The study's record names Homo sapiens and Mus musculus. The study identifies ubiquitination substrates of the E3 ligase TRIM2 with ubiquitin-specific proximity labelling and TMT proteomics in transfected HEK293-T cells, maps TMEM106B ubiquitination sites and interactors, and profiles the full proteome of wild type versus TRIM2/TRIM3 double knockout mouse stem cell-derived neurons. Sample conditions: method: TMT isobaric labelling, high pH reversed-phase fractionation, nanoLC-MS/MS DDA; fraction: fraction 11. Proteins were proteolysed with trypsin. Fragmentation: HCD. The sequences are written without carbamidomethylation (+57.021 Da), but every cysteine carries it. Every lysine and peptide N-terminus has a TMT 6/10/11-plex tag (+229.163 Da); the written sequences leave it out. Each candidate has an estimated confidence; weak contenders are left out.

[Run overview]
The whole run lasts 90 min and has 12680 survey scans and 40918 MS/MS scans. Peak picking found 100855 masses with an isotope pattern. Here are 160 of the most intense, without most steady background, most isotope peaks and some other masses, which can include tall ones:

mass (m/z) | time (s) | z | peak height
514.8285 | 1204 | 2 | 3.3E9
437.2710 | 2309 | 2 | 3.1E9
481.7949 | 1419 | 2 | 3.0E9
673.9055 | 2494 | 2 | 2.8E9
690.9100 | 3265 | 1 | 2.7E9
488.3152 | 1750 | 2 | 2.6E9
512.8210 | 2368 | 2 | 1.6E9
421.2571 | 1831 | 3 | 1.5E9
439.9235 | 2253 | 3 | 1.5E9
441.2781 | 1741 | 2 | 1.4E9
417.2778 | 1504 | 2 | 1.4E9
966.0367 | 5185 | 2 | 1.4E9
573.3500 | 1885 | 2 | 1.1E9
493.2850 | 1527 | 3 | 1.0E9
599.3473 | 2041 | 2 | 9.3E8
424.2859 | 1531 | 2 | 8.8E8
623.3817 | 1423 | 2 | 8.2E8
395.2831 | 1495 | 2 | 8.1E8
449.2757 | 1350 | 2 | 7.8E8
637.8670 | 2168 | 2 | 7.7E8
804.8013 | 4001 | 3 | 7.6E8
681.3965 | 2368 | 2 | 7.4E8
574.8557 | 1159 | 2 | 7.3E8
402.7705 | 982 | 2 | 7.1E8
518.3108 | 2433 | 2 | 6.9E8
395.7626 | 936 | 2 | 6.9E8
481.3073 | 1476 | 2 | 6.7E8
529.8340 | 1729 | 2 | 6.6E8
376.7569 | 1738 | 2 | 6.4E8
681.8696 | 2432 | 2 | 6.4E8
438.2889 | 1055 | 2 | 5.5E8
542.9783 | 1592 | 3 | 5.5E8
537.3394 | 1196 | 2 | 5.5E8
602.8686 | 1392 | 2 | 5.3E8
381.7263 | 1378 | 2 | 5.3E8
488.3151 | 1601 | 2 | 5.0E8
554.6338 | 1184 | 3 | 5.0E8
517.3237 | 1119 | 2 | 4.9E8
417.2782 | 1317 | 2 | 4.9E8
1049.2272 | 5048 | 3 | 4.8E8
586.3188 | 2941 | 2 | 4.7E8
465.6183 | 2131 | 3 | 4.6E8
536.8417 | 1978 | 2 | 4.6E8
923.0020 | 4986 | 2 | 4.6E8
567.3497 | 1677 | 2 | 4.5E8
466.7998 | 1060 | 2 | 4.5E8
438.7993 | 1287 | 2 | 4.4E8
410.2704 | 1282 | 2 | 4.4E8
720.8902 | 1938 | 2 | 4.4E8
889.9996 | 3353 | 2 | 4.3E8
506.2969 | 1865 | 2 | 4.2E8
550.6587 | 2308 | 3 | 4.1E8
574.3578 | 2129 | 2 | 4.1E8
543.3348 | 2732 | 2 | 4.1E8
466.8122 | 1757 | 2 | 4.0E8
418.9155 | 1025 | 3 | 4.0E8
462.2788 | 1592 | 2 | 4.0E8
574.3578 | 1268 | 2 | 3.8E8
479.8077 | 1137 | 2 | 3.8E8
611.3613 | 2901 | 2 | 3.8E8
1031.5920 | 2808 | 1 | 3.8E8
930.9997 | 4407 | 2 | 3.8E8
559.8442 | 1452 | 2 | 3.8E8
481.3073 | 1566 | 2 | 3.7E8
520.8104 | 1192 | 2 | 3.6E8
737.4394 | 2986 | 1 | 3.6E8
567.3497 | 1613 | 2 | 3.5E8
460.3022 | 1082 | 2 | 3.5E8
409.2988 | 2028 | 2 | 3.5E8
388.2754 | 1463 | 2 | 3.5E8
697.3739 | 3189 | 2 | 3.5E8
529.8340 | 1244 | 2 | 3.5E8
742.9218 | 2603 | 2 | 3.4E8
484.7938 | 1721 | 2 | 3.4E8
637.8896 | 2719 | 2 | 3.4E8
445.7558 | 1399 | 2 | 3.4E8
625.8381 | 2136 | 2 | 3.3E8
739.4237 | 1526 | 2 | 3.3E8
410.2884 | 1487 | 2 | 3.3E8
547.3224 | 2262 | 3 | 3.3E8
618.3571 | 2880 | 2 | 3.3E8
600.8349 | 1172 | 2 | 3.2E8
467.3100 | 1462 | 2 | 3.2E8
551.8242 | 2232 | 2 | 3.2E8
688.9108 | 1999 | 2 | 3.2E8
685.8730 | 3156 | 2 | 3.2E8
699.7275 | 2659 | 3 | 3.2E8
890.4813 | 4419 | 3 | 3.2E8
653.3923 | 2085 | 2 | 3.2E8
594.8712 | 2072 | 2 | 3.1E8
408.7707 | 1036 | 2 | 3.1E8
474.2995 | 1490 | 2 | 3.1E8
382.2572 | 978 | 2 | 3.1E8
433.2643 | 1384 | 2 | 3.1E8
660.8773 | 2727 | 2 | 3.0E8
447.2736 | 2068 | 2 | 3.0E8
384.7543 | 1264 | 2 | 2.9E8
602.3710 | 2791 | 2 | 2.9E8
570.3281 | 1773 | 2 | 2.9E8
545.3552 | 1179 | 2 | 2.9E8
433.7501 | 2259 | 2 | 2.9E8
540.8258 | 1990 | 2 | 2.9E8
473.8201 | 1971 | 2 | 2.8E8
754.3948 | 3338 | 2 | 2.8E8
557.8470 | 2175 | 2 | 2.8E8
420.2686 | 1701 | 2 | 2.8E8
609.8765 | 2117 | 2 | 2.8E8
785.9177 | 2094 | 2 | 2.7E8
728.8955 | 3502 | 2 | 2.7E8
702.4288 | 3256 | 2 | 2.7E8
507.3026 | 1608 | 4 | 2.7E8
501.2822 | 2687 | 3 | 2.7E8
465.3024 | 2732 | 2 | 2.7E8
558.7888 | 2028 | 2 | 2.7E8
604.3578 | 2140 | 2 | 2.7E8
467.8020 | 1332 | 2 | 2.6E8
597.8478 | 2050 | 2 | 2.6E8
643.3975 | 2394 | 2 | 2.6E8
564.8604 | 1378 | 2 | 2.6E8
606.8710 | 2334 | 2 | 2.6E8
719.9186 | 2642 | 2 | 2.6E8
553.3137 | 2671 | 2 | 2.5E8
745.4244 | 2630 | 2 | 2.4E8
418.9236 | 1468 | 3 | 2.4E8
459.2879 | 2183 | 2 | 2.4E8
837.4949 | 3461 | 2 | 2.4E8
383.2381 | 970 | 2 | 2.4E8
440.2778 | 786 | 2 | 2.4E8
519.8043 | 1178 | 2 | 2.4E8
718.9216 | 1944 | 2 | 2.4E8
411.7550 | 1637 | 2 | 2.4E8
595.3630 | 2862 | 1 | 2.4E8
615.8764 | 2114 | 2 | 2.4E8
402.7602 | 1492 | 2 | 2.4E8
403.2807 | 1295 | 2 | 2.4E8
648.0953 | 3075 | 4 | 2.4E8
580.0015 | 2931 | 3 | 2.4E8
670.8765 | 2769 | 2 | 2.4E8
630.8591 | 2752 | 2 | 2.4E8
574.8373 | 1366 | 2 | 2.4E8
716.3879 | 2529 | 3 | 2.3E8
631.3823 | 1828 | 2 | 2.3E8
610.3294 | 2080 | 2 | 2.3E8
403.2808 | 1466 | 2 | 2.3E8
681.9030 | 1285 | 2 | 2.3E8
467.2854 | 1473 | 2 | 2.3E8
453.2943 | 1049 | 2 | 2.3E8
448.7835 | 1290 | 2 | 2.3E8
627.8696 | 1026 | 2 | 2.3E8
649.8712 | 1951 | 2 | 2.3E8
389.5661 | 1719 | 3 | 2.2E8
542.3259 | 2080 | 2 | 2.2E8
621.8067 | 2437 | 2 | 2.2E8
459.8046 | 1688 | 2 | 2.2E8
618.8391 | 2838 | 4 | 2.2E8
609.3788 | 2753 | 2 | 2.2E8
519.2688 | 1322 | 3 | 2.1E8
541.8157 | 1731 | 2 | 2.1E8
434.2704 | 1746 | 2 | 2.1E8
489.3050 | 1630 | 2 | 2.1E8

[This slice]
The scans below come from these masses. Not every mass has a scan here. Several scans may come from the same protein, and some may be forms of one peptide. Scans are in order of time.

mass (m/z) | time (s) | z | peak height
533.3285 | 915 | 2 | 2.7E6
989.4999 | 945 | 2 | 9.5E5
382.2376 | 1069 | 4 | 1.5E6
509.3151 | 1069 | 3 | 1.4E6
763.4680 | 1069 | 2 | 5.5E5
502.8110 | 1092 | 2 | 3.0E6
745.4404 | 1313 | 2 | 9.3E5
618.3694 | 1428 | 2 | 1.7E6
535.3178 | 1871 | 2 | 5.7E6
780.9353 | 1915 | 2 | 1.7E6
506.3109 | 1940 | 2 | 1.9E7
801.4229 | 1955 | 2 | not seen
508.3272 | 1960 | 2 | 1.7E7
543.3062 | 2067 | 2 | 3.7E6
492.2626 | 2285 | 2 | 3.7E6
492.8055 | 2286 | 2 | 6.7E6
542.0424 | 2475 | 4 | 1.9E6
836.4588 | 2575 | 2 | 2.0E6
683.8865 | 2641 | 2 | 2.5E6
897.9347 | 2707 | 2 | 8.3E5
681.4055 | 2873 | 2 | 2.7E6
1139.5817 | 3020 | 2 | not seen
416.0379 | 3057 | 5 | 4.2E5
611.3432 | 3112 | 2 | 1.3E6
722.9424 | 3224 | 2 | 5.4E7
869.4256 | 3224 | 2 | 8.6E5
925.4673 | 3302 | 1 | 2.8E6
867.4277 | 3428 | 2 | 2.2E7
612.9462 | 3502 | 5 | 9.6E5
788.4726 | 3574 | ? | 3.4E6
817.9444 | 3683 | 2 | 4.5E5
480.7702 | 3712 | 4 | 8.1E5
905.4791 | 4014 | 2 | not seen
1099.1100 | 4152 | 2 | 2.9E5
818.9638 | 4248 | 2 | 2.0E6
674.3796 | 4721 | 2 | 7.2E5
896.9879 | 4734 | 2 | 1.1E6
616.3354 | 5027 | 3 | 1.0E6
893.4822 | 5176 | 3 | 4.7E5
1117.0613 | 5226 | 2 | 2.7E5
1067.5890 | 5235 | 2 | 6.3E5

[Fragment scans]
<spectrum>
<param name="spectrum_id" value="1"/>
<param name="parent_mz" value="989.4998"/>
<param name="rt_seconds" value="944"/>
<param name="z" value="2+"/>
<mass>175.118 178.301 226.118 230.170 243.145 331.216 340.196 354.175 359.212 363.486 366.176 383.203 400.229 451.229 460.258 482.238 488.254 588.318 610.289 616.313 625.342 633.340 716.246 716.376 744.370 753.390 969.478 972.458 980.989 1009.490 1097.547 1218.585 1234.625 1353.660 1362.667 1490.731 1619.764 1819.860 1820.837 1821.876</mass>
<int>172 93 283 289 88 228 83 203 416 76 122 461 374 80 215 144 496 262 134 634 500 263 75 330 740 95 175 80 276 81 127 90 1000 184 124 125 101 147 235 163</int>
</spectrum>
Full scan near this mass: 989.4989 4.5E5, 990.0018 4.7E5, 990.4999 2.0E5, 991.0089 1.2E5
Marked peaks:
y1: 175.118
y3: 400.229
y5: 625.342
y6: 753.390
y10: 1234.625
y11: 1362.667
y12: 1490.731
y13: 1619.764
b1: 359.212
b2: 488.254
b3: 616.313
b4: 744.370
b6: 969.478
b7: 1097.547
b9: 1353.660
y3-NH3: 383.203
a1: 331.216
a2: 460.258
a3: 588.318
a4: 716.376
precursor-NH3 2+: 980.989
internal QP: 226.118
internal QQP: 354.175
internal QPQP: 451.229
internal PQQQQ: 610.289
cleaved tag: 230.170
Best hit: EEQQPQQQQPQPQR
Assignment confidence: confident
Could also be: none close
Protein: Double-strand-break repair protein rad21 homolog (Rad21, Q61550)

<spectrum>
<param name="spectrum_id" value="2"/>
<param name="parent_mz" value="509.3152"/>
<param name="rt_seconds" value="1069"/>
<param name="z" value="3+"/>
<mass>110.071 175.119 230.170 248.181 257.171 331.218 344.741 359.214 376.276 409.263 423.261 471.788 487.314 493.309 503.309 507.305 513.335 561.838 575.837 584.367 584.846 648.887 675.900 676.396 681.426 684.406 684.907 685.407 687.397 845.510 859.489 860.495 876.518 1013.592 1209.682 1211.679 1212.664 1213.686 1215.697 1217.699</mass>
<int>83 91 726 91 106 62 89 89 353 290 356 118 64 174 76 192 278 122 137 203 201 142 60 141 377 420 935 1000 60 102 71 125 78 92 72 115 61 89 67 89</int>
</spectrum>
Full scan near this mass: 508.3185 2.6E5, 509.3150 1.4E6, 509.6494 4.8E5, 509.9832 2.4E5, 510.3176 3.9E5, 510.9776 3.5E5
Marked peaks:
y1: 376.276
y2: 513.335
y2 2+: 257.171
y3: 584.367
y4: 681.426
b1: 359.214
b3: 845.510
b3 2+: 423.261
b4 2+: 471.788
b5 2+: 507.305
b6 2+: 575.837
a1: 331.218
precursor-H2O 3+: 503.309
imm H: 110.071
cleaved tag: 230.170
Best hit: EKEPAHK
Assignment confidence: confident
Could also be: none close
Protein: Protein Jumonji (Jarid2, Q62315)

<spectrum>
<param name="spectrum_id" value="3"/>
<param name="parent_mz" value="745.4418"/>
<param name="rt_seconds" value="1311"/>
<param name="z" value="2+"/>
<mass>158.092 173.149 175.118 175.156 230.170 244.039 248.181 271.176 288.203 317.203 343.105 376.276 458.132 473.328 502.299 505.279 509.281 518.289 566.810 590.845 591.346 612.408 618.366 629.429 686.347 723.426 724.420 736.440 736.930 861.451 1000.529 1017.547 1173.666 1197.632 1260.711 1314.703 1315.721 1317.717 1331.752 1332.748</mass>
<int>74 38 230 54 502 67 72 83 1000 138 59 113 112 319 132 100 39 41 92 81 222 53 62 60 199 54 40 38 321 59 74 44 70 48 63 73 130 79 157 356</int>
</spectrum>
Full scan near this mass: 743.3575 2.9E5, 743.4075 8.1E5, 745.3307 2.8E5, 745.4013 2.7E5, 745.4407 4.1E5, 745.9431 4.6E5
Marked peaks:
y1: 376.276
y2: 473.328
y3: 629.429
y8: 1173.666
b1: 317.203
b3: 505.279
b4: 618.366
b6: 861.451
b7: 1017.547
b7 2+: 509.281
y3-NH3: 612.408
b7-NH3: 1000.529
precursor-H2O 2+: 736.440
precursor-NH3 2+: 736.930
cleaved tag: 230.170
Best hit: STSLNERPK
Assignment confidence: confident
Could also be: none close
Protein: Isoform E of Tuberin (Tsc2, Q61037-6) (or a close relative)

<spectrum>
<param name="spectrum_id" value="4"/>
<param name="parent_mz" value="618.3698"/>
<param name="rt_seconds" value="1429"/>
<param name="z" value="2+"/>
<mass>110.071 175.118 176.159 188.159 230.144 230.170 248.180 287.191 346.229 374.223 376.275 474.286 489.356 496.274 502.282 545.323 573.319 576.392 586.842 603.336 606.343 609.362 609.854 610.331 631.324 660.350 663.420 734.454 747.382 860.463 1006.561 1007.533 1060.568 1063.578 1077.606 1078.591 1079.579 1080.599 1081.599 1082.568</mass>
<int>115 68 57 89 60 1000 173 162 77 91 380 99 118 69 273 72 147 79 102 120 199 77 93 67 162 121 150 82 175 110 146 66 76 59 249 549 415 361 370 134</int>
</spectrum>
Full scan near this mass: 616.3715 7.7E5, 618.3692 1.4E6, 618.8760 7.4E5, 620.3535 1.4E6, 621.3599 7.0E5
Marked peaks:
y1: 376.275
y2: 489.356
y3: 576.392
y4: 663.420
y5: 734.454
b1: 287.191
b2: 374.223
b3: 502.282
b4: 573.319
b5: 660.350
b6: 747.382
b7: 860.463
a2: 346.229
a3: 474.286
a4: 545.323
precursor-H2O 2+: 609.362
precursor-NH3 2+: 609.854
cleaved tag: 230.170
Best hit: GSQASSLK
Assignment confidence: confident
Could also be: none close
Protein: Testis-expressed protein 2 (Tex2, Q6ZPJ0)

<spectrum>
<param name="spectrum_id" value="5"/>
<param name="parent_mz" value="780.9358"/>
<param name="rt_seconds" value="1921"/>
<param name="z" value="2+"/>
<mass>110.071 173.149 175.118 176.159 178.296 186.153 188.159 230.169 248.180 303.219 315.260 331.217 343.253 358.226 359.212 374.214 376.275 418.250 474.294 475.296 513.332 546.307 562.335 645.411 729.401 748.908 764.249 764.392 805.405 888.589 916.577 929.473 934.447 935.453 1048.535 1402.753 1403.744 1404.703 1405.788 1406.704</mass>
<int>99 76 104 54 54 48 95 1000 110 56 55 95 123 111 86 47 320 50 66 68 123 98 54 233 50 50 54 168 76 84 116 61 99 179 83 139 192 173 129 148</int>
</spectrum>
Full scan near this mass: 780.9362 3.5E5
Marked peaks:
y1: 376.275
y2: 513.332
b1: 331.217
b2: 418.250
b3: 546.307
b5: 805.405
b6: 934.447
a1: 303.219
imm H: 110.071
cleaved tag: 230.169
b6 iso1: 935.453
Best hit: TSQMQELHK with an M+1 precursor
Assignment confidence: confident
Could also be: none close
Protein: U4/U6 small nuclear ribonucleoprotein Prp4 (Prpf4, Q9DAW6)

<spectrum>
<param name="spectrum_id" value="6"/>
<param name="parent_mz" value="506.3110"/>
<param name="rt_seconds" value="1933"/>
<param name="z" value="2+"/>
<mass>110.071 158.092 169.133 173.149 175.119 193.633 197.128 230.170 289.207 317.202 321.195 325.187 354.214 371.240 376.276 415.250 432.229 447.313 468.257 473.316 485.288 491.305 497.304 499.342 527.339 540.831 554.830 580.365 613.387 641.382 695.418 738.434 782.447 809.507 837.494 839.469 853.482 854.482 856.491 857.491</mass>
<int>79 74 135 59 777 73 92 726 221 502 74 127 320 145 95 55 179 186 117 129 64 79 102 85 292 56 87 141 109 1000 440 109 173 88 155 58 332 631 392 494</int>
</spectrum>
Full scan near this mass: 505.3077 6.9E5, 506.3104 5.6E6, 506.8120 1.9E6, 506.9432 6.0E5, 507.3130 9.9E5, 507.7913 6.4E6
Marked peaks:
y1: 175.119
y3: 371.240
y4: 485.288
y6: 695.418
b1: 317.202
b3: 527.339
b4: 641.382
b5: 738.434
y1-NH3: 158.092
y3-NH3: 354.214
y4-NH3: 468.257
a1: 289.207
a3: 499.342
a4: 613.387
precursor-H2O 2+: 497.304
internal PV-CO: 169.133
internal PV: 197.128
internal PLN: 325.187
cleaved tag: 230.170
Best hit: SPLNPVR
Assignment confidence: confident
Could also be: none close
Protein: Heterogeneous nuclear ribonucleoprotein H (Hnrnph1, O35737) (or a close relative)

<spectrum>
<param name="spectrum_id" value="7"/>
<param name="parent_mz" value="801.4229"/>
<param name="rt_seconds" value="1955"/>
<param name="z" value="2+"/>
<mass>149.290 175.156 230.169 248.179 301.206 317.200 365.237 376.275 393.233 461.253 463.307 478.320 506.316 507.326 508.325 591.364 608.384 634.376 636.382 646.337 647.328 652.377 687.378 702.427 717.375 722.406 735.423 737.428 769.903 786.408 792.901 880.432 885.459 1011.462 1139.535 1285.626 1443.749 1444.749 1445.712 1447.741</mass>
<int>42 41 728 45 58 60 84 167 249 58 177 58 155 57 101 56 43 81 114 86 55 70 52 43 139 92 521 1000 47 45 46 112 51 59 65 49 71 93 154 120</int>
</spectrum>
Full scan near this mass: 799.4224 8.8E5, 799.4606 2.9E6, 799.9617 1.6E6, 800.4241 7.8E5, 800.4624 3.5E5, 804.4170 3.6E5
Marked peaks:
y1: 376.275
y2: 463.307
y3: 591.364
y4: 722.406
y5: 885.459
y10: 1285.626
b1: 317.200
b3: 461.253
b5: 646.337
b6: 717.375
b7: 880.432
b8: 1011.462
b9: 1139.535
precursor-NH3 2+: 792.901
cleaved tag: 230.169
Best hit: SGSANAYMQSK
Assignment confidence: confident
Could also be: none close
Protein: A-type voltage-gated potassium channel KCND2 (Kcnd2, Q9Z0V2)

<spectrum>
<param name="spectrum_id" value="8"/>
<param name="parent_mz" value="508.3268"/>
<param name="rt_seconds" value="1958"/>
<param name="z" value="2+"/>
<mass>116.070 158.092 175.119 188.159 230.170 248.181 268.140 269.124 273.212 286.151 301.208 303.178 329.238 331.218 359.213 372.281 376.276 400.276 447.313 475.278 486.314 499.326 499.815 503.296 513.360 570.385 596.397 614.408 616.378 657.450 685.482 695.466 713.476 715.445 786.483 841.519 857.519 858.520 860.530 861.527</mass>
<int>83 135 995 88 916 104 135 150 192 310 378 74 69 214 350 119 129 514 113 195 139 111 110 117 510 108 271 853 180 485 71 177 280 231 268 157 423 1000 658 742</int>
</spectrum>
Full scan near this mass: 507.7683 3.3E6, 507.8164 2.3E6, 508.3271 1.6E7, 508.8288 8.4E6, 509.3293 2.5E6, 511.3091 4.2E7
Marked peaks:
y1: 175.119
y2: 303.178
y4: 503.296
y5: 616.378
y6: 715.445
b1: 301.208
b2: 400.276
b3: 513.360
b4: 614.408
b5: 713.476
y1-NH3: 158.092
y2-NH3: 286.151
b4-H2O: 596.397
b5-H2O: 695.466
a1: 273.212
a2: 372.281
a5: 685.482
precursor-H2O 2+: 499.326
precursor-NH3 2+: 499.815
cleaved tag: 230.170
Best hit: AVITVQR
Assignment confidence: fairly confident
Could also be: none close

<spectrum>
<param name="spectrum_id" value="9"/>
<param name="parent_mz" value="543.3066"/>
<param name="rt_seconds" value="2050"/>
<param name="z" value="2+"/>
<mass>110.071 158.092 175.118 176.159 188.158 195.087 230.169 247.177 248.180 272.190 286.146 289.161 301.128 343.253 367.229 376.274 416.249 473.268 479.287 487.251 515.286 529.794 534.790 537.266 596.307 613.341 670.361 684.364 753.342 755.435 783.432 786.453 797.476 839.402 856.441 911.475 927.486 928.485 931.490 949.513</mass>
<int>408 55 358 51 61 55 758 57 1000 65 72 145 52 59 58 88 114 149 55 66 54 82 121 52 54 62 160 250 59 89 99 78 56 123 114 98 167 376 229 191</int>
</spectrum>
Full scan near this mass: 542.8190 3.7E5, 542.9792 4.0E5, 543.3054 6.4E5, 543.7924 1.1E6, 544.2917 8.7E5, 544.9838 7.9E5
Marked peaks:
y1: 175.118
y5: 613.341
y6: 670.361
b1: 416.249
b2: 473.268
b4: 684.364
b5: 783.432
y1-NH3: 158.092
y5-NH3: 596.307
a5: 755.435
precursor-NH3 2+: 534.790
cleaved tag: 230.169
Best hit: WGPNVQR
Assignment confidence: leaning
Could also be: none close
Protein: Protein Jumonji (Jarid2, Q62315), if the peptide is right

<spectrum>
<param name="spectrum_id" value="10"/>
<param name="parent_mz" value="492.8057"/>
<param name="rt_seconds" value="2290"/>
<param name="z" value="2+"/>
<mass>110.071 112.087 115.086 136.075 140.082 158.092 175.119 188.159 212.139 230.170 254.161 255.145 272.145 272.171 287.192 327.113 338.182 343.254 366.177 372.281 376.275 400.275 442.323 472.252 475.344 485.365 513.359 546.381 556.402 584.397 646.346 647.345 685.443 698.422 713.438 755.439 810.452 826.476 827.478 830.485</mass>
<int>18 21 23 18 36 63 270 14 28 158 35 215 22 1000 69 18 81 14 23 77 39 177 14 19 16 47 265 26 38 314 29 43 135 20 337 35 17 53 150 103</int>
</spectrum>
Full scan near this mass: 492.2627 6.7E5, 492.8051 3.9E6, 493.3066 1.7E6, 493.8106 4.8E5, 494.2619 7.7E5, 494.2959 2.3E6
Marked peaks:
y1: 175.119
y2: 272.171
y4: 472.252
y6: 698.422
b1: 287.192
b2: 400.275
b3: 513.359
b4: 584.397
b5: 713.438
y1-NH3: 158.092
y2-H2O: 254.161
y2-NH3: 255.145
a2: 372.281
a3: 485.365
a4: 556.402
a5: 685.443
imm R-NH3: 112.087
cleaved tag: 230.170
Best hit: GLLAEPR
Assignment confidence: fairly confident
Could also be: none close
Protein: Microtubule-associated protein 1A (Map1a, Q9QYR6) (or a close relative)

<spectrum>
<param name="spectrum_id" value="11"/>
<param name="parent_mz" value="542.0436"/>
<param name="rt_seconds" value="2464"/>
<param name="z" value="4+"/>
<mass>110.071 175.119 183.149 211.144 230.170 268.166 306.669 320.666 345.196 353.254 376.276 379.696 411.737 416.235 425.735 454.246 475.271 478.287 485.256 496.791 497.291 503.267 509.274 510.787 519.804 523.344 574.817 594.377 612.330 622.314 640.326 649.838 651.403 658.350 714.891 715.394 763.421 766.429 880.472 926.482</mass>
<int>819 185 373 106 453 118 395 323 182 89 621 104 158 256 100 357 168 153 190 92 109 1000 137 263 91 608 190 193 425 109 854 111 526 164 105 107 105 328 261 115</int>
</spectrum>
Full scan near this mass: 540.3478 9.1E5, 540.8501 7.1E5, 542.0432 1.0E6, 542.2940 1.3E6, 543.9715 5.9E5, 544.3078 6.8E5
Marked peaks:
y1: 376.276
y2: 523.344
y3: 594.377
y4: 651.403
y5: 766.429
y6: 880.472
y7 2+: 509.274
y10 2+: 658.350
y11 2+: 714.891
y12 2+: 763.421
b1: 345.196
b2: 416.235
b3: 503.267
b4: 640.326
b4 2+: 320.666
b6 2+: 425.735
b7 2+: 454.246
b8 2+: 510.787
b9 2+: 574.817
y10-NH3 2+: 649.838
b3-H2O: 485.256
b4-H2O: 622.314
a3: 475.271
a4: 612.330
internal PL-CO: 183.149
internal PL: 211.144
internal PLG: 268.166
imm H: 110.071
cleaved tag: 230.170
y11 2+ iso1: 715.394
Best hit: DASHPLGLQHNDGAFK
Assignment confidence: confident
Could also be: none close
Protein: Tudor domain-containing protein 3 (Tdrd3, Q91W18)

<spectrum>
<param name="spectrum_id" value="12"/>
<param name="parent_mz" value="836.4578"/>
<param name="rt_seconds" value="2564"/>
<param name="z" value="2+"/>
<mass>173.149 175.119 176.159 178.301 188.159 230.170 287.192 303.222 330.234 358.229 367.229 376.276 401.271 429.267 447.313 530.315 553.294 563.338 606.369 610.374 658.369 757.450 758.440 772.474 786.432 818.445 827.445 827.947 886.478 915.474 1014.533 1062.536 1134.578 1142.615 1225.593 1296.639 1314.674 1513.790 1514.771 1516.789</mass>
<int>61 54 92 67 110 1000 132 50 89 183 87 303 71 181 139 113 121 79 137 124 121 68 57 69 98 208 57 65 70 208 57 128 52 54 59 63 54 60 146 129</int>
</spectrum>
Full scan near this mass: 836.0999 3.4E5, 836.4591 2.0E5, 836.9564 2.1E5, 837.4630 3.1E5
Marked peaks:
y1: 376.276
y2: 447.313
y3: 610.374
y4: 757.450
y5: 886.478
y6: 1014.533
y7: 1142.615
y9: 1314.674
b1: 287.192
b2: 358.229
b3: 429.267
b4: 530.315
b5: 658.369
b6: 786.432
b7: 915.474
b8: 1062.536
b9: 1225.593
b10: 1296.639
a2: 330.234
a3: 401.271
a6: 758.440
precursor-H2O 2+: 827.445
precursor-NH3 2+: 827.947
cleaved tag: 230.170
Best hit: GAATQQEFYAK
Assignment confidence: confident
Could also be: none close
Protein: Huntingtin-interacting protein 1-related protein (Hip1r, Q9JKY5)

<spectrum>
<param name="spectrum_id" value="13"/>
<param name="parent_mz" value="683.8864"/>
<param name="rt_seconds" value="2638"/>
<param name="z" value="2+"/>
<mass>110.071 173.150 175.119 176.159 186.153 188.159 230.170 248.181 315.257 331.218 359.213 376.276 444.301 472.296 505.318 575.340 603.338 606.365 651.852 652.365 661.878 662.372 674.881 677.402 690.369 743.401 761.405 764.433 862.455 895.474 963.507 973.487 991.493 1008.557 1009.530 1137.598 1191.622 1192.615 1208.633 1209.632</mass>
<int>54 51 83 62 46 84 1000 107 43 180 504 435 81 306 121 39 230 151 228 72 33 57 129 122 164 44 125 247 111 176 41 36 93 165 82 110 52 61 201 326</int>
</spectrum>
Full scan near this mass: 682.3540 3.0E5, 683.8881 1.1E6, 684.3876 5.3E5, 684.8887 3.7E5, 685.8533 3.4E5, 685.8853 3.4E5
Marked peaks:
y1: 376.276
y2: 505.318
y3: 606.365
y4: 677.402
y5: 764.433
y6: 895.474
y7: 1008.557
b1: 359.213
b2: 472.296
b3: 603.338
b4: 690.369
b5: 761.405
b6: 862.455
b7: 991.493
b5-H2O: 743.401
b7-H2O: 973.487
a1: 331.218
a2: 444.301
a3: 575.340
a4: 662.372
a7: 963.507
precursor-H2O 2+: 674.881
cleaved tag: 230.170
Best hit: ELMSATEK
Assignment confidence: confident
Could also be: none close
Protein: Centrosomal protein of 131 kDa (Cep131, Q62036)

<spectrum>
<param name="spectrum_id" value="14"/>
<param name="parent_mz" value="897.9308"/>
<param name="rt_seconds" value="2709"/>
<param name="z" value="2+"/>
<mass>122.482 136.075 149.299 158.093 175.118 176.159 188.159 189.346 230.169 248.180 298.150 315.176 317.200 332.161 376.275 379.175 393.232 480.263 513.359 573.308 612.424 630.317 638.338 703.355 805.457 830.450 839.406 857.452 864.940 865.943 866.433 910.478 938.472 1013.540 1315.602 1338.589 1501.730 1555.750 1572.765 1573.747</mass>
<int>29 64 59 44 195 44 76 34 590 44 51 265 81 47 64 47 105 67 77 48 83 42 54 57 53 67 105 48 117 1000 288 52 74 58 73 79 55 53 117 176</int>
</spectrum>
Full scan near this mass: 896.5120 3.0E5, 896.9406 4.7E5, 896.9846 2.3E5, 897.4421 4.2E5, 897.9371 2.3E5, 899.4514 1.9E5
Marked peaks:
y1: 175.118
y3: 379.175
y13: 1315.602
b1: 393.232
b2: 480.263
b4: 638.338
b7: 839.406
b8: 938.472
y1-NH3: 158.093
y3-CH4SO: 315.176
y6-CH4SO: 630.317
a8: 910.478
imm Y: 136.075
cleaved tag: 230.169
Best hit: YSASGSGVYSLDM[Oxidation]GR
Assignment confidence: confident
Could also be: none close
Protein: SURP and G-patch domain-containing protein 2 (Sugp2, Q8CH09)

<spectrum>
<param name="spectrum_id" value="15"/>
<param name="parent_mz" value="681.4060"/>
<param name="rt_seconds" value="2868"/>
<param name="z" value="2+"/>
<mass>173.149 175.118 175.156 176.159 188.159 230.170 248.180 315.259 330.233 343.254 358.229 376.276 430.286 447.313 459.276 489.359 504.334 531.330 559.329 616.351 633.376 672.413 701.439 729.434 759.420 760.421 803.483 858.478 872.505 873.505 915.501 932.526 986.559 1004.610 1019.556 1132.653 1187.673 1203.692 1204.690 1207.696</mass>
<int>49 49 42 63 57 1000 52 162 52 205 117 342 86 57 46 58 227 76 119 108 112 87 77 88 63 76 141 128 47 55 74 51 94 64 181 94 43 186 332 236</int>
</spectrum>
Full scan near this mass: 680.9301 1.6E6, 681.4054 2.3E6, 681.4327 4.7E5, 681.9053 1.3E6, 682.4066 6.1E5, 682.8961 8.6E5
Marked peaks:
y1: 376.276
y2: 447.313
y3: 504.334
y4: 633.376
y6: 803.483
y7: 932.526
y8: 1019.556
b1: 343.254
b2: 430.286
b3: 559.329
b4: 616.351
b5: 729.434
b6: 858.478
b7: 915.501
a1: 315.259
a3: 531.330
a5: 701.439
cleaved tag: 230.170
Best hit: LSEGLEGAK
Assignment confidence: confident
Could also be: none close
Protein: Nondiscriminating glutamyl-tRNA synthetase EARS2, mitochondrial (Ears2, Q9CXJ1)

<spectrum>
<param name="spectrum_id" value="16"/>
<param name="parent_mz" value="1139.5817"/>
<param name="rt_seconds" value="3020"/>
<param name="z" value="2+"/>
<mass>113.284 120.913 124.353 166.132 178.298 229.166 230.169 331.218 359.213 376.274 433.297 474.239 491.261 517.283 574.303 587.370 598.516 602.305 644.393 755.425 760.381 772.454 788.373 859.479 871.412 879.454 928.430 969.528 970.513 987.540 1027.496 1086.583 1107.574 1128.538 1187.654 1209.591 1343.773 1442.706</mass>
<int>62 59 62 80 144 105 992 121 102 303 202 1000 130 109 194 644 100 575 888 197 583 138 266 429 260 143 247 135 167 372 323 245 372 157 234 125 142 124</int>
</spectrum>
Marked peaks:
y1: 376.274
y2: 433.297
y4: 587.370
y5: 644.393
y6: 772.454
y7: 859.479
y8: 987.540
y10: 1187.654
b1: 359.213
b2: 474.239
b3: 602.305
b4: 788.373
y6-NH3: 755.425
y8-H2O: 969.528
y8-NH3: 970.513
b5-CH4SO: 871.412
b6-CH4SO: 928.430
b7-CH4SO: 1027.496
b11-CH4SO: 1442.706
a1: 331.218
a3: 574.303
a4: 760.381
precursor-CH4SO 2+: 1107.574
cleaved tag: 230.169
Best hit: EDQWM[Oxidation]GVTVQSQGPGGK
Assignment confidence: confident
Could also be: none close
Protein: Integrin alpha-6 (Itga6, Q61739)

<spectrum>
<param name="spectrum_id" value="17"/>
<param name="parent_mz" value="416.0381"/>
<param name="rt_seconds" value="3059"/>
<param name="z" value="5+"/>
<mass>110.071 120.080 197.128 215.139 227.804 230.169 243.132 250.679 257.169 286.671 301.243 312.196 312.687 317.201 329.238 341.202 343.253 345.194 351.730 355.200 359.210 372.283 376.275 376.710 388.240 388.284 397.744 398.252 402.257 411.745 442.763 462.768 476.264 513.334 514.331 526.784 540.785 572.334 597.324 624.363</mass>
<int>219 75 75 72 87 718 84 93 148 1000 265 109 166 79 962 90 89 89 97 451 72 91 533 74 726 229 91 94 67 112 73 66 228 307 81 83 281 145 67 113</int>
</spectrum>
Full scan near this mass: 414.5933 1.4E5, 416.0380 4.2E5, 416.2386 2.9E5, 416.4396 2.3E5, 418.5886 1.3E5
Marked peaks:
y1: 376.275
y2: 513.334
y2 2+: 257.169
b3: 572.334
b3 2+: 286.671
b4 2+: 355.200
b5 2+: 411.745
b6 2+: 476.264
b7 2+: 540.785
b8 2+: 597.324
y3-NH3: 624.363
y3-NH3 2+: 312.687
internal LE-CO: 215.139
internal LE: 243.132
imm H: 110.071
cleaved tag: 230.169
Best hit: RADHLEELLEQHK
Assignment confidence: confident
Could also be: none close
Protein: Centrosomal protein of 131 kDa (Cep131, Q62036)

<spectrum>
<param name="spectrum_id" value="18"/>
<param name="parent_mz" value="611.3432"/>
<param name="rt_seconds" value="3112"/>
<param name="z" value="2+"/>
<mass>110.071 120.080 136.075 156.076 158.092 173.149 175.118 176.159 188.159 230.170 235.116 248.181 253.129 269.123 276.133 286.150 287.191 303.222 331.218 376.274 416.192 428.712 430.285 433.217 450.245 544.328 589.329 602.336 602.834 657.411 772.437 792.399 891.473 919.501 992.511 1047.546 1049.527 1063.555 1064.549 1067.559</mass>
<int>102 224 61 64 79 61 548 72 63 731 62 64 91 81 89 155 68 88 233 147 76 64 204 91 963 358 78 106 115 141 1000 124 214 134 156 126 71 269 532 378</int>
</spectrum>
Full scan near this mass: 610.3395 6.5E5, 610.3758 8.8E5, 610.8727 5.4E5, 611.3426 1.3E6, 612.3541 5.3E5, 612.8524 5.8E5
Marked peaks:
y1: 175.118
y3: 450.245
y6: 792.399
y7: 891.473
b1: 331.218
b2: 430.285
b3: 544.328
b4: 657.411
b5: 772.437
b6: 919.501
y1-NH3: 158.092
y2-NH3: 286.150
y3-NH3: 433.217
a1: 303.222
precursor-H2O 2+: 602.336
precursor-NH3 2+: 602.834
internal FQ: 276.133
imm F: 120.080
cleaved tag: 230.170
Best hit: TVNLDFQR
Assignment confidence: confident
Could also be: none close
Protein: Acid ceramidase (Asah1, Q9WV54)

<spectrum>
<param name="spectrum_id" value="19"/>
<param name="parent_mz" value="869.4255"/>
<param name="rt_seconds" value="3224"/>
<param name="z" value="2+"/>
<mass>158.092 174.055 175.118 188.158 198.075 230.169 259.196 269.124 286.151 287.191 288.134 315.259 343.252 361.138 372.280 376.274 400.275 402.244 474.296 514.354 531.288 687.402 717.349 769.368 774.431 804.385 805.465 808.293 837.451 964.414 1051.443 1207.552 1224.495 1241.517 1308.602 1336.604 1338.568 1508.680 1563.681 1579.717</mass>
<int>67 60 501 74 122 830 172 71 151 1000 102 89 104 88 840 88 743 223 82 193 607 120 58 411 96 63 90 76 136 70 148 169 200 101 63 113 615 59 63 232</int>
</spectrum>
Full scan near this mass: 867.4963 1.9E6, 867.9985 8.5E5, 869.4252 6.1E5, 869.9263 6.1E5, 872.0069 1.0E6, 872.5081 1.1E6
Marked peaks:
y1: 175.118
y3: 402.244
y4: 531.288
y6: 717.349
y7: 804.385
y8: 964.414
y9: 1051.443
y10: 1241.517
y11: 1338.568
b1: 287.191
b2: 400.275
b4: 687.402
b5: 774.431
b9: 1207.552
b10: 1336.604
y1-NH3: 158.092
y2-NH3: 286.151
y10-NH3: 1224.495
a1: 259.196
a2: 372.280
a10: 1308.602
internal PW[Trp->Kynurenin]: 288.134
cleaved tag: 230.169
Best hit: GLPW[Trp->Kynurenin]SCSADEVQR
Assignment confidence: fairly confident
Could also be: none close
Protein: Heterogeneous nuclear ribonucleoprotein H (Hnrnph1, O35737)

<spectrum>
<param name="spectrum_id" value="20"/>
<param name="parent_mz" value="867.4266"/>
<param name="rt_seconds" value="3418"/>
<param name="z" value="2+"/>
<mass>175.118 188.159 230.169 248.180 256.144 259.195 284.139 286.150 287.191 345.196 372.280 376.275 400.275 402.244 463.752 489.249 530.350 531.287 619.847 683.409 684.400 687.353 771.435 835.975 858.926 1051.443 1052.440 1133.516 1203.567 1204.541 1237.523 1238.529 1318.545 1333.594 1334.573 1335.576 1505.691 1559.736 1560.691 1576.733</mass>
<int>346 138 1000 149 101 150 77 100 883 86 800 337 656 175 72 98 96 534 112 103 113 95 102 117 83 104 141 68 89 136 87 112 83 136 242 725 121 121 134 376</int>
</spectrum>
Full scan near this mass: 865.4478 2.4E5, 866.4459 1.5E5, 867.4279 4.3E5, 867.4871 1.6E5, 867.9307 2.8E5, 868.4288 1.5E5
Compared with scan 19, the neutral mass is about 4.00 Da lighter. Recurring here: scan 19's b1, b2, y1, y3, y4 and y9. Moved by the same mass: that scan's b4 to 683.409, b9 to 1203.567, y10 to 1237.523, y11 to 1334.573.
Marked peaks:
y1: 175.118
y3: 402.244
y4: 531.287
y9: 1051.443
y10: 1237.523
y11: 1334.573
b1: 287.191
b2: 400.275
b4: 683.409
b9: 1203.567
b12: 1559.736
y2-NH3: 286.150
a1: 259.195
a2: 372.280
internal PW-CO: 256.144
internal PW: 284.139
cleaved tag: 230.169
y10 iso1: 1238.529
Best hit: GLPWSCSADEVQR
Assignment confidence: confident
Could also be: none close
Protein: Heterogeneous nuclear ribonucleoprotein H (Hnrnph1, O35737)

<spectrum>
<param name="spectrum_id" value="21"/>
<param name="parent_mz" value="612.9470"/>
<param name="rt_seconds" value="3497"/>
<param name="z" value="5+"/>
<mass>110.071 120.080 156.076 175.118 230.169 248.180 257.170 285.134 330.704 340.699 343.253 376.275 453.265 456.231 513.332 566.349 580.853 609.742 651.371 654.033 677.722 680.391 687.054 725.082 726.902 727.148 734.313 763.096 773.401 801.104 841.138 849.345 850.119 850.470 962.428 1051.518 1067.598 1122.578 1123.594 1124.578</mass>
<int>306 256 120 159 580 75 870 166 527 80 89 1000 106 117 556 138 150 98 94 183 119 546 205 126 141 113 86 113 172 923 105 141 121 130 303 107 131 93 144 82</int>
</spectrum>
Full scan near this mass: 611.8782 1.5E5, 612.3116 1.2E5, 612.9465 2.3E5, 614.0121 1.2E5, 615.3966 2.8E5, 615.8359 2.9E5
Marked peaks:
y1: 376.275
y2: 513.332
y2 2+: 257.170
y3 2+: 330.704
b7 2+: 651.371
b9 2+: 773.401
b11 3+: 654.033
b12 3+: 687.054
b15 3+: 801.104
b16 3+: 850.119
internal FH: 285.134
imm H: 110.071
imm F: 120.080
cleaved tag: 230.169
Best hit: EVVKEEEEDKGVLNDFHK
Assignment confidence: fairly confident
Could also be: none close
Protein: Protein Jumonji (Jarid2, Q62315)

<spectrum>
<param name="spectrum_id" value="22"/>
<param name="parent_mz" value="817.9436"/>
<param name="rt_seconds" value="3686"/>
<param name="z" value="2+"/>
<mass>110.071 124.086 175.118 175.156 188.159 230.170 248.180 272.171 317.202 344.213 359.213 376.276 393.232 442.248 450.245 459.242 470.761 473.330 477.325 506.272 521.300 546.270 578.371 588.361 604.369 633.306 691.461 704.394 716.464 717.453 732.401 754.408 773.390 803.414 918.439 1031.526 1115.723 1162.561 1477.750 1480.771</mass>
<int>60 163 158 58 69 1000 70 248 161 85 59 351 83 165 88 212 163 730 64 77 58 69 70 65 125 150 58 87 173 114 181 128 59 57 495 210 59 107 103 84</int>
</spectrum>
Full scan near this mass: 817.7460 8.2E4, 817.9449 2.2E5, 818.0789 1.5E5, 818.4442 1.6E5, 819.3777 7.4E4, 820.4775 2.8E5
Marked peaks:
y1: 376.276
y2: 473.330
y3: 604.369
y4: 717.453
b1: 344.213
b2: 459.242
b3: 546.270
b4: 633.306
b6: 803.414
b7: 918.439
b8: 1031.526
b9: 1162.561
cleaved tag: 230.170
Best hit: NDSSVADLMPK
Assignment confidence: confident
Could also be: none close
Protein: Protein phosphatase Slingshot homolog 2 (Ssh2, Q5SW75)

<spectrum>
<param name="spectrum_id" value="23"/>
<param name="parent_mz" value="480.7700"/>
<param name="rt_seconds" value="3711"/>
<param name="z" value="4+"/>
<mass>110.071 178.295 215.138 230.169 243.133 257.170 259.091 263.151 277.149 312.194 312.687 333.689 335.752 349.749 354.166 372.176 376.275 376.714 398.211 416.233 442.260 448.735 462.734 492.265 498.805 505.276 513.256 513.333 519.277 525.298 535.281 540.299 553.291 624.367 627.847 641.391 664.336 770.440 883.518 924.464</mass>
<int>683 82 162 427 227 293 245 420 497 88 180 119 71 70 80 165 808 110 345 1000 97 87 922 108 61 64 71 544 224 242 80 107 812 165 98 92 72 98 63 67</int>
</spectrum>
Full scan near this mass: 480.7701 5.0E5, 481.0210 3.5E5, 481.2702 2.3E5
Compared with scan 17, the neutral mass is about 156.10 Da lighter. Shared peaks include scan 17's y1, y2 and y2 2+. Moved by the same mass, divided by the ion's charge: scan 17's b3 to 416.233 (b2 here), b4 2+ to 277.149 (b3 2+ here), b5 2+ to 333.689 (b4 2+ here), b6 2+ to 398.211 (b5 2+ here), b7 2+ to 462.734 (b6 2+ here).
Marked peaks:
y1: 376.275
y2: 513.333
y2 2+: 257.170
y3: 641.391
y4: 770.440
y5: 883.518
y5 2+: 442.260
y6 2+: 498.805
y8 2+: 627.847
b2: 416.233
b3: 553.291
b3 2+: 277.149
b4 2+: 333.689
b5 2+: 398.211
b6: 924.464
b6 2+: 462.734
b7 2+: 519.277
y3-NH3: 624.367
y3-NH3 2+: 312.687
y4-H2O 2+: 376.714
b3-H2O: 535.281
a3: 525.298
internal LE-CO: 215.138
internal LE: 243.133
internal EE: 259.091
internal LEE-H2O: 354.166
internal LEE: 372.176
imm H: 110.071
cleaved tag: 230.169
Best hit: ADHLEELLEQHK
Assignment confidence: confident
Could also be: none close
Protein: Centrosomal protein of 131 kDa (Cep131, Q62036)

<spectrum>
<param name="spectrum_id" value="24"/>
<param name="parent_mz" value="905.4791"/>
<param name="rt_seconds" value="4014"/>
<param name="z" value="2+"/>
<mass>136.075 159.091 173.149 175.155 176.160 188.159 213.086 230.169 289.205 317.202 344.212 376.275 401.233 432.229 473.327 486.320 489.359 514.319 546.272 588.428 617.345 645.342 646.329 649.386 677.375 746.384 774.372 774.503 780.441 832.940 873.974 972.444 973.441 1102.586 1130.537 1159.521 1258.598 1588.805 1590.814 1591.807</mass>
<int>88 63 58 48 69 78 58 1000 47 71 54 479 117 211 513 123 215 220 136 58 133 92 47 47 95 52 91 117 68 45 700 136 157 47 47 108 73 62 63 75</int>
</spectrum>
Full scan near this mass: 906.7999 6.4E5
Marked peaks:
y1: 376.275
y2: 489.359
y3: 588.428
y4: 774.503
b1: 317.202
b2: 432.229
b3: 546.272
b4: 645.342
b5: 774.372
b7-CH4SO: 972.444
a1: 289.205
a4: 617.345
a5: 746.384
imm W: 159.091
cleaved tag: 230.169
b7-CH4SO iso1: 973.441
Best hit: SN[Deamidated]NVEM[Oxidation]DWVLK
Assignment confidence: confident
Could also be: none close
Protein: Heterogeneous nuclear ribonucleoprotein H (Hnrnph1, O35737)

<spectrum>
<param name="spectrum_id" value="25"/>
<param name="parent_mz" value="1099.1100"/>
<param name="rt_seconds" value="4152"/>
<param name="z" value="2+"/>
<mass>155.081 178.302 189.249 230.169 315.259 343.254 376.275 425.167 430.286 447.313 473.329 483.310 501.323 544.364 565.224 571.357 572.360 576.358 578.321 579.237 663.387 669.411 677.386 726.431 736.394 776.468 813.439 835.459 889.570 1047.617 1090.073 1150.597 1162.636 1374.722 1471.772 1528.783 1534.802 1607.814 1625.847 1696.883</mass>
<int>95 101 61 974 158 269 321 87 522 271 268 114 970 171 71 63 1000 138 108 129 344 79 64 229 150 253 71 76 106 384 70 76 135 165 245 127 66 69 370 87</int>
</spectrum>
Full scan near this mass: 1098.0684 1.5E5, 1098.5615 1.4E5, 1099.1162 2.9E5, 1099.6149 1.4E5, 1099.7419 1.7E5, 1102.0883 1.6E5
Marked peaks:
y1: 376.275
y2: 447.313
y3: 576.358
y4: 663.387
y5: 776.468
y6: 889.570
y8: 1047.617
y9: 1162.636
y11: 1374.722
y12: 1471.772
y12 2+: 736.394
y13: 1528.783
y14: 1625.847
y14 2+: 813.439
y15: 1696.883
b1: 343.254
b2: 430.286
b3: 501.323
b4: 572.360
b5: 669.411
b6: 726.431
b10: 1150.597
b14: 1534.802
b3-H2O: 483.310
a1: 315.259
a3: 473.329
a4: 544.364
internal PG: 155.081
internal PPDD: 425.167
internal PGPPDD: 579.237
cleaved tag: 230.169
Best hit: LSAAPGPPDDGTLLSEAK
Assignment confidence: confident
Could also be: none close
Protein: Centrosomal protein of 131 kDa (Cep131, Q62036)

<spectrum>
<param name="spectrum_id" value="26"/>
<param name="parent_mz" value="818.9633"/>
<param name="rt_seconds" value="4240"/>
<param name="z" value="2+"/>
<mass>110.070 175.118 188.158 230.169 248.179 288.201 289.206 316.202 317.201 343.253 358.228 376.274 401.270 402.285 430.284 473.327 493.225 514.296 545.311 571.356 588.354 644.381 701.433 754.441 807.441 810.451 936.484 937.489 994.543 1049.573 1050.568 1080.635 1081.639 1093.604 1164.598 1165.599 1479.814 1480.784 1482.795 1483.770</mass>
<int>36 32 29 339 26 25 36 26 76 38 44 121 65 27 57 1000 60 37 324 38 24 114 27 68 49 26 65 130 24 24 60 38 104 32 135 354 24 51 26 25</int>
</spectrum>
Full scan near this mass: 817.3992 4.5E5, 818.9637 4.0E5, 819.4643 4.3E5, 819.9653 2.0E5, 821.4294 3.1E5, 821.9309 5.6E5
Marked peaks:
y1: 376.274
y2: 473.327
y3: 588.354
y4: 701.433
b1: 317.201
b2: 430.284
b3: 545.311
b4: 644.381
b5: 807.441
b6: 936.484
b7: 1049.573
b8: 1164.598
a1: 289.206
precursor-NH3 2+: 810.451
cleaved tag: 230.169
Best hit: SLDVYELDPK
Assignment confidence: confident
Could also be: none close
Protein: Acid ceramidase (Asah1, Q9WV54)

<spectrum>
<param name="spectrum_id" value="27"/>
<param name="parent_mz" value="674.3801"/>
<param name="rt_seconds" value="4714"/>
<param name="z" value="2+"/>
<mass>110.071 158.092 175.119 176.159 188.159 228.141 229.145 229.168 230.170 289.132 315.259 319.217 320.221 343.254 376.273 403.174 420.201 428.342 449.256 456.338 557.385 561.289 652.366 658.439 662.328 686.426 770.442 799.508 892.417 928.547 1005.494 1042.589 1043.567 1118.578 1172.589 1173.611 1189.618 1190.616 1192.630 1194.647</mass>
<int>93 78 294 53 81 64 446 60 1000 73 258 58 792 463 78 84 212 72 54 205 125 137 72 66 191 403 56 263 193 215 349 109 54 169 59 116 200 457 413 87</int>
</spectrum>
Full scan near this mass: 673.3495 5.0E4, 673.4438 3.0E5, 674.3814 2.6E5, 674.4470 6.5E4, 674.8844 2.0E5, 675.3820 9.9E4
Marked peaks:
y1: 175.119
y3: 420.201
y5: 662.328
y7: 892.417
y8: 1005.494
b1: 343.254
b2: 456.338
b3: 557.385
b4: 686.426
b5: 799.508
b6: 928.547
b7: 1042.589
y1-NH3: 158.092
y2-NH3: 289.132
y3-NH3: 403.174
a1: 315.259
a2: 428.342
cleaved tag: 230.170
Best hit: LITEIENMR
Assignment confidence: confident
Could also be: none close
Protein: Pre-mRNA-processing factor 39 (Prpf39, Q8K2Z2)

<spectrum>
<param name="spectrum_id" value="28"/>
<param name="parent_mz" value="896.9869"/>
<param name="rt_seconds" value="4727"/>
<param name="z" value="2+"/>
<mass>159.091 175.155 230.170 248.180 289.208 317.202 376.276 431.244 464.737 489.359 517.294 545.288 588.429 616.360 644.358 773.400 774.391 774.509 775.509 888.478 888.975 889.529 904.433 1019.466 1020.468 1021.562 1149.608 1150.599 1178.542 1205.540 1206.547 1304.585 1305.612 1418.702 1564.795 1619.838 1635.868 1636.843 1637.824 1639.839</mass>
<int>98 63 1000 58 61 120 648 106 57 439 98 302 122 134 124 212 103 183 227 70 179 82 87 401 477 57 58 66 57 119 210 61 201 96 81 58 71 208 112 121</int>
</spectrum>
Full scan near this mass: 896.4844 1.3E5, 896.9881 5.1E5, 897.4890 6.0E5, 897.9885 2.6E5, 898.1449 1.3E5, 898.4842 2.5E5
Compared with scan 24, the neutral mass is about 16.98 Da lighter. Shared peaks include scan 24's b1, y1, y2, y3 and y4.
Marked peaks:
y1: 376.276
y2: 489.359
y3: 588.429
y4: 774.509
y5: 889.529
y7: 1149.608
b1: 317.202
b2: 431.244
b3: 545.288
b4: 644.358
b5: 773.400
b6: 904.433
b7: 1019.466
b8: 1205.540
a1: 289.208
a3: 517.294
a4: 616.360
precursor-NH3 2+: 888.478
imm W: 159.091
cleaved tag: 230.170
b7 iso1: 1020.468
Best hit: SNNVEMDWVLK
Assignment confidence: confident
Could also be: none close
Protein: Heterogeneous nuclear ribonucleoprotein H (Hnrnph1, O35737)

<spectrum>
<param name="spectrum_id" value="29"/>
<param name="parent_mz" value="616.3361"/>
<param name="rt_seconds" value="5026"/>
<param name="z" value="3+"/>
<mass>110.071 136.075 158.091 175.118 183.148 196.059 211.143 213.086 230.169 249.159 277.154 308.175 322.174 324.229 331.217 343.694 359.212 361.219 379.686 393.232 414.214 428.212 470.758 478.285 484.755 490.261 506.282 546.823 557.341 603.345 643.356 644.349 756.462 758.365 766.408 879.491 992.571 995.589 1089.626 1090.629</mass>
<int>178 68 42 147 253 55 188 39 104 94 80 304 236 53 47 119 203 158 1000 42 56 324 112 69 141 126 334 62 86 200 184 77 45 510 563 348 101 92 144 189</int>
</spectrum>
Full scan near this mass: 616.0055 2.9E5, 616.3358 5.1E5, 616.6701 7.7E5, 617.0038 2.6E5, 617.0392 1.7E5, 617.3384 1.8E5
Marked peaks:
y1: 175.118
y3: 361.219
y4: 490.261
y5: 603.345
y6: 766.408
y7: 879.491
y8: 992.571
y9: 1089.626
b1: 359.212
b2: 506.282
b3 2+: 322.174
b4: 758.365
b4 2+: 379.686
b5 2+: 428.212
b6 2+: 484.755
y1-NH3: 158.091
a1: 331.217
a2: 478.285
internal PL-CO: 183.148
internal PL: 211.143
internal DP: 213.086
internal IY-CO: 249.159
internal IY: 277.154
internal PLI: 324.229
imm H: 110.071
imm Y: 136.075
cleaved tag: 230.169
y9 iso1: 1090.629
Best hit: EFHDPLIYIESVR
Assignment confidence: confident
Could also be: none close
Protein: Protein Jumonji (Jarid2, Q62315)

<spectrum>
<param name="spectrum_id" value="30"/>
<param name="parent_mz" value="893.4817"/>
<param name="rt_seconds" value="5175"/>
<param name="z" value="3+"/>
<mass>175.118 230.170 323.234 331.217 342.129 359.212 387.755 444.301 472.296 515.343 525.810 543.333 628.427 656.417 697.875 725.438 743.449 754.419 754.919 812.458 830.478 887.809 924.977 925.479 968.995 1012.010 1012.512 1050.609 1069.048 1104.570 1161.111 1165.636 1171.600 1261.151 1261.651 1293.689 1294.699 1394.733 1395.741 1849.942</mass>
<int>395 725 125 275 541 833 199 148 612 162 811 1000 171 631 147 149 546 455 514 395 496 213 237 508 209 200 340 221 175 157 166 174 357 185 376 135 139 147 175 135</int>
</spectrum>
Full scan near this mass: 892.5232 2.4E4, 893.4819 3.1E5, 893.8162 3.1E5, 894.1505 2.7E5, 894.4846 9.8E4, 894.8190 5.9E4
Marked peaks:
y1: 175.118
y3 2+: 323.234
y4 2+: 387.755
y6: 1050.609
y6 2+: 525.810
y7: 1165.636
y8: 1293.689
y9: 1394.733
y9 2+: 697.875
y10 2+: 754.419
y13 2+: 924.977
y15 2+: 1012.010
b1: 359.212
b2: 472.296
b3: 543.333
b4: 656.417
b5: 743.449
b6: 830.478
b9: 1171.600
y3-NH3: 628.427
b5-H2O: 725.438
a1: 331.217
a2: 444.301
a3: 515.343
precursor-NH3 3+: 887.809
internal PED: 342.129
cleaved tag: 230.170
y10 2+ iso1: 754.919
y13 2+ iso1: 925.479
y15 2+ iso1: 1012.512
y8 iso1: 1294.699
y9 iso1: 1395.741
Best hit: ELALSSPEDLTQDFEELKR
Assignment confidence: confident
Could also be: none close
Protein: Microtubule-associated protein 1A (Map1a, Q9QYR6)

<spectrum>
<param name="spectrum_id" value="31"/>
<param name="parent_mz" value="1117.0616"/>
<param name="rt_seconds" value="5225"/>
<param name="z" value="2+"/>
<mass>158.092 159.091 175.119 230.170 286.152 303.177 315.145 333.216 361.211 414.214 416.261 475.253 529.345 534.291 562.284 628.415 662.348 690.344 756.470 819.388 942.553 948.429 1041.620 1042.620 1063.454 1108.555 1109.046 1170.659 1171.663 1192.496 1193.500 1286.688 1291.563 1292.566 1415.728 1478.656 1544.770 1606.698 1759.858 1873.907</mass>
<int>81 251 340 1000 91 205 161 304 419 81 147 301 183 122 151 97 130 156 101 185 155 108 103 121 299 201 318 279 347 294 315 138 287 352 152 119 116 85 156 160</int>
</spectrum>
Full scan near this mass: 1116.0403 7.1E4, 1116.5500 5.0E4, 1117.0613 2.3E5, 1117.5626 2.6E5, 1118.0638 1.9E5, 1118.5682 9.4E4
Marked peaks:
y1: 175.119
y3: 303.177
y4: 416.261
y5: 529.345
y6: 628.415
y7: 756.470
y8: 942.553
y9: 1041.620
y10: 1170.659
b1: 361.211
b2: 475.253
b3: 562.284
b4: 690.344
b5: 819.388
b6: 948.429
b7: 1063.454
b8: 1192.496
b9: 1291.563
y1-NH3: 158.092
y3-NH3: 286.152
a1: 333.216
a3: 534.291
a4: 662.348
precursor-NH3 2+: 1108.555
internal WQ: 315.145
internal VWQ: 414.214
imm W: 159.091
cleaved tag: 230.170
y9 iso1: 1042.620
y10 iso1: 1171.663
b8 iso1: 1193.500
b9 iso1: 1292.566
Best hit: MNSQEEDEVWQVIIGAR
Assignment confidence: confident
Could also be: none close
Protein: Diablo IAP-binding mitochondrial protein (Diablo, Q9JIQ3)

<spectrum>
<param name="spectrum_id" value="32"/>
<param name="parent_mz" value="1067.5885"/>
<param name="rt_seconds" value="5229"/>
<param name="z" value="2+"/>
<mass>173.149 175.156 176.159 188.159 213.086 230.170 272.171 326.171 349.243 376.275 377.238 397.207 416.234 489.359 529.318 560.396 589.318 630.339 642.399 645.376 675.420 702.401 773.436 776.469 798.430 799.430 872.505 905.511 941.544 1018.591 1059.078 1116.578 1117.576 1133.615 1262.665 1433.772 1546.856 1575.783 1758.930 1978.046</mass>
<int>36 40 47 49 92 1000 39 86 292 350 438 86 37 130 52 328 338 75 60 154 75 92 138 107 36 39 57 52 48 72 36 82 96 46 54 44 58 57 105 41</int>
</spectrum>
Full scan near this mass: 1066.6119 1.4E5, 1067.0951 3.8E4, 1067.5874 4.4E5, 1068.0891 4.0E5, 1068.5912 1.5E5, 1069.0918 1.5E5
Marked peaks:
y1: 376.275
y2: 489.359
y3: 560.396
y4: 675.420
y5: 776.469
y6: 905.511
y7: 1018.591
y8: 1133.615
y9: 1262.665
b1: 377.238
b3: 589.318
b4: 702.401
b5: 773.436
b6: 872.505
b8: 1116.578
a1: 349.243
precursor-NH3 2+: 1059.078
internal PD: 213.086
internal PDL: 326.171
internal PDLA: 397.207
cleaved tag: 230.170
b8 iso1: 1117.576
Best hit: FPDLAVEDLETDALK
Assignment confidence: confident
Could also be: none close
Protein: Protein phosphatase Slingshot homolog 2 (Ssh2, Q5SW75)

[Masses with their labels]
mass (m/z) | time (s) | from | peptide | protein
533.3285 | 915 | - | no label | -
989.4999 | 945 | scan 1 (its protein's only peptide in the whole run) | EEQQPQQQQPQPQR | Rad21 (rests on one peptide)
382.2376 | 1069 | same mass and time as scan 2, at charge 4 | EKEPAHK | Jarid2
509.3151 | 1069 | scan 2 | EKEPAHK | Jarid2
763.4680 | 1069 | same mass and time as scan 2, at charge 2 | EKEPAHK | Jarid2
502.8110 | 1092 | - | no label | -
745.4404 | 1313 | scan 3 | STSLNERPK | Tsc2 (or a close relative)
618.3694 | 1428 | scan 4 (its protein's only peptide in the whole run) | GSQASSLK | Tex2 (rests on one peptide)
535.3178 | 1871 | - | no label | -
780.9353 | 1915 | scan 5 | TSQMQELHK with an M+1 precursor | Prpf4
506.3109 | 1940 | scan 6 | SPLNPVR | Hnrnph1 (or a close relative)
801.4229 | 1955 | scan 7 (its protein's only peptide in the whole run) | SGSANAYMQSK | Kcnd2 (rests on one peptide)
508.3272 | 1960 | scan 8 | AVITVQR | -
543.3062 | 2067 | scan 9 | WGPNVQR (uncertain) | Jarid2, if the peptide is right
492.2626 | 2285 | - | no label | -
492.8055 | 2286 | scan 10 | GLLAEPR | Map1a (or a close relative)
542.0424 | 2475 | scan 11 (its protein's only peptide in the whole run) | DASHPLGLQHNDGAFK | Tdrd3 (rests on one peptide)
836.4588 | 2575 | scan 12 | GAATQQEFYAK | Hip1r
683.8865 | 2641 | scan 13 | ELMSATEK | Cep131
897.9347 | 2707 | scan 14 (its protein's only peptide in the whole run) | YSASGSGVYSLDM[Oxidation]GR | Sugp2 (rests on one peptide)
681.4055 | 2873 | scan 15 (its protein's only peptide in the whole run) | LSEGLEGAK | Ears2 (rests on one peptide)
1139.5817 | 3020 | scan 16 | EDQWM[Oxidation]GVTVQSQGPGGK | Itga6
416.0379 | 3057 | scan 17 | RADHLEELLEQHK | Cep131
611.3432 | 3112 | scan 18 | TVNLDFQR | Asah1
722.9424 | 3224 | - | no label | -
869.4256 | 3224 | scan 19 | GLPW[Trp->Kynurenin]SCSADEVQR | Hnrnph1
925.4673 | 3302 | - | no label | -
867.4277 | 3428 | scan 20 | GLPWSCSADEVQR | Hnrnph1
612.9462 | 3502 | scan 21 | EVVKEEEEDKGVLNDFHK | Jarid2
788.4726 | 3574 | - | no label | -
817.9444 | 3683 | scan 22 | NDSSVADLMPK | Ssh2
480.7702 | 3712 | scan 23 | ADHLEELLEQHK | Cep131
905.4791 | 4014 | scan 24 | SN[Deamidated]NVEM[Oxidation]DWVLK | Hnrnph1
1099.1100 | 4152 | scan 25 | LSAAPGPPDDGTLLSEAK | Cep131
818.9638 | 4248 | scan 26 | SLDVYELDPK | Asah1
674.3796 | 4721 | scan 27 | LITEIENMR | Prpf39
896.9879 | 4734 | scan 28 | SNNVEMDWVLK | Hnrnph1
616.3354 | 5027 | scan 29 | EFHDPLIYIESVR | Jarid2
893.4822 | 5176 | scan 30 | ELALSSPEDLTQDFEELKR | Map1a
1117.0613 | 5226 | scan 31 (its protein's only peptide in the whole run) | MNSQEEDEVWQVIIGAR | Diablo (rests on one peptide)
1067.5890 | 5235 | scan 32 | FPDLAVEDLETDALK | Ssh2

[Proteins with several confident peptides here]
- Scans 2, 21 and 29: 3 peptides of Protein Jumonji (Jarid2, Q62315). These scans cover residues 234-240, 564-576 and 793-810 of its 1234 residues. Scan 9 may belong here too.
- Scans 6, 19, 20, 24 and 28: 3 peptides of Heterogeneous nuclear ribonucleoprotein H (Hnrnph1, O35737). These scans cover residues 17-29, 88-98 and 310-316 of its 449 residues. 1 of the peptides could also come from a close relative.
- Scans 10 and 30: 2 peptides of Microtubule-associated protein 1A (Map1a, Q9QYR6). These scans cover residues 522-540 and 544-550 of its 2776 residues. 1 of the peptides could also come from a close relative.
- Scans 13, 17, 23 and 25: 4 peptides of Centrosomal protein of 131 kDa (Cep131, Q62036). These scans cover residues 493-510, 659-666 and 1041-1053 of its 1060 residues.
- Scans 18 and 26: 2 peptides of Acid ceramidase (Asah1, Q9WV54). These scans cover residues 185-192 and 300-309 of its 394 residues.
- Scans 22 and 32: 2 peptides of Protein phosphatase Slingshot homolog 2 (Ssh2, Q5SW75). These scans cover residues 589-603 and 901-911 of its 1423 residues.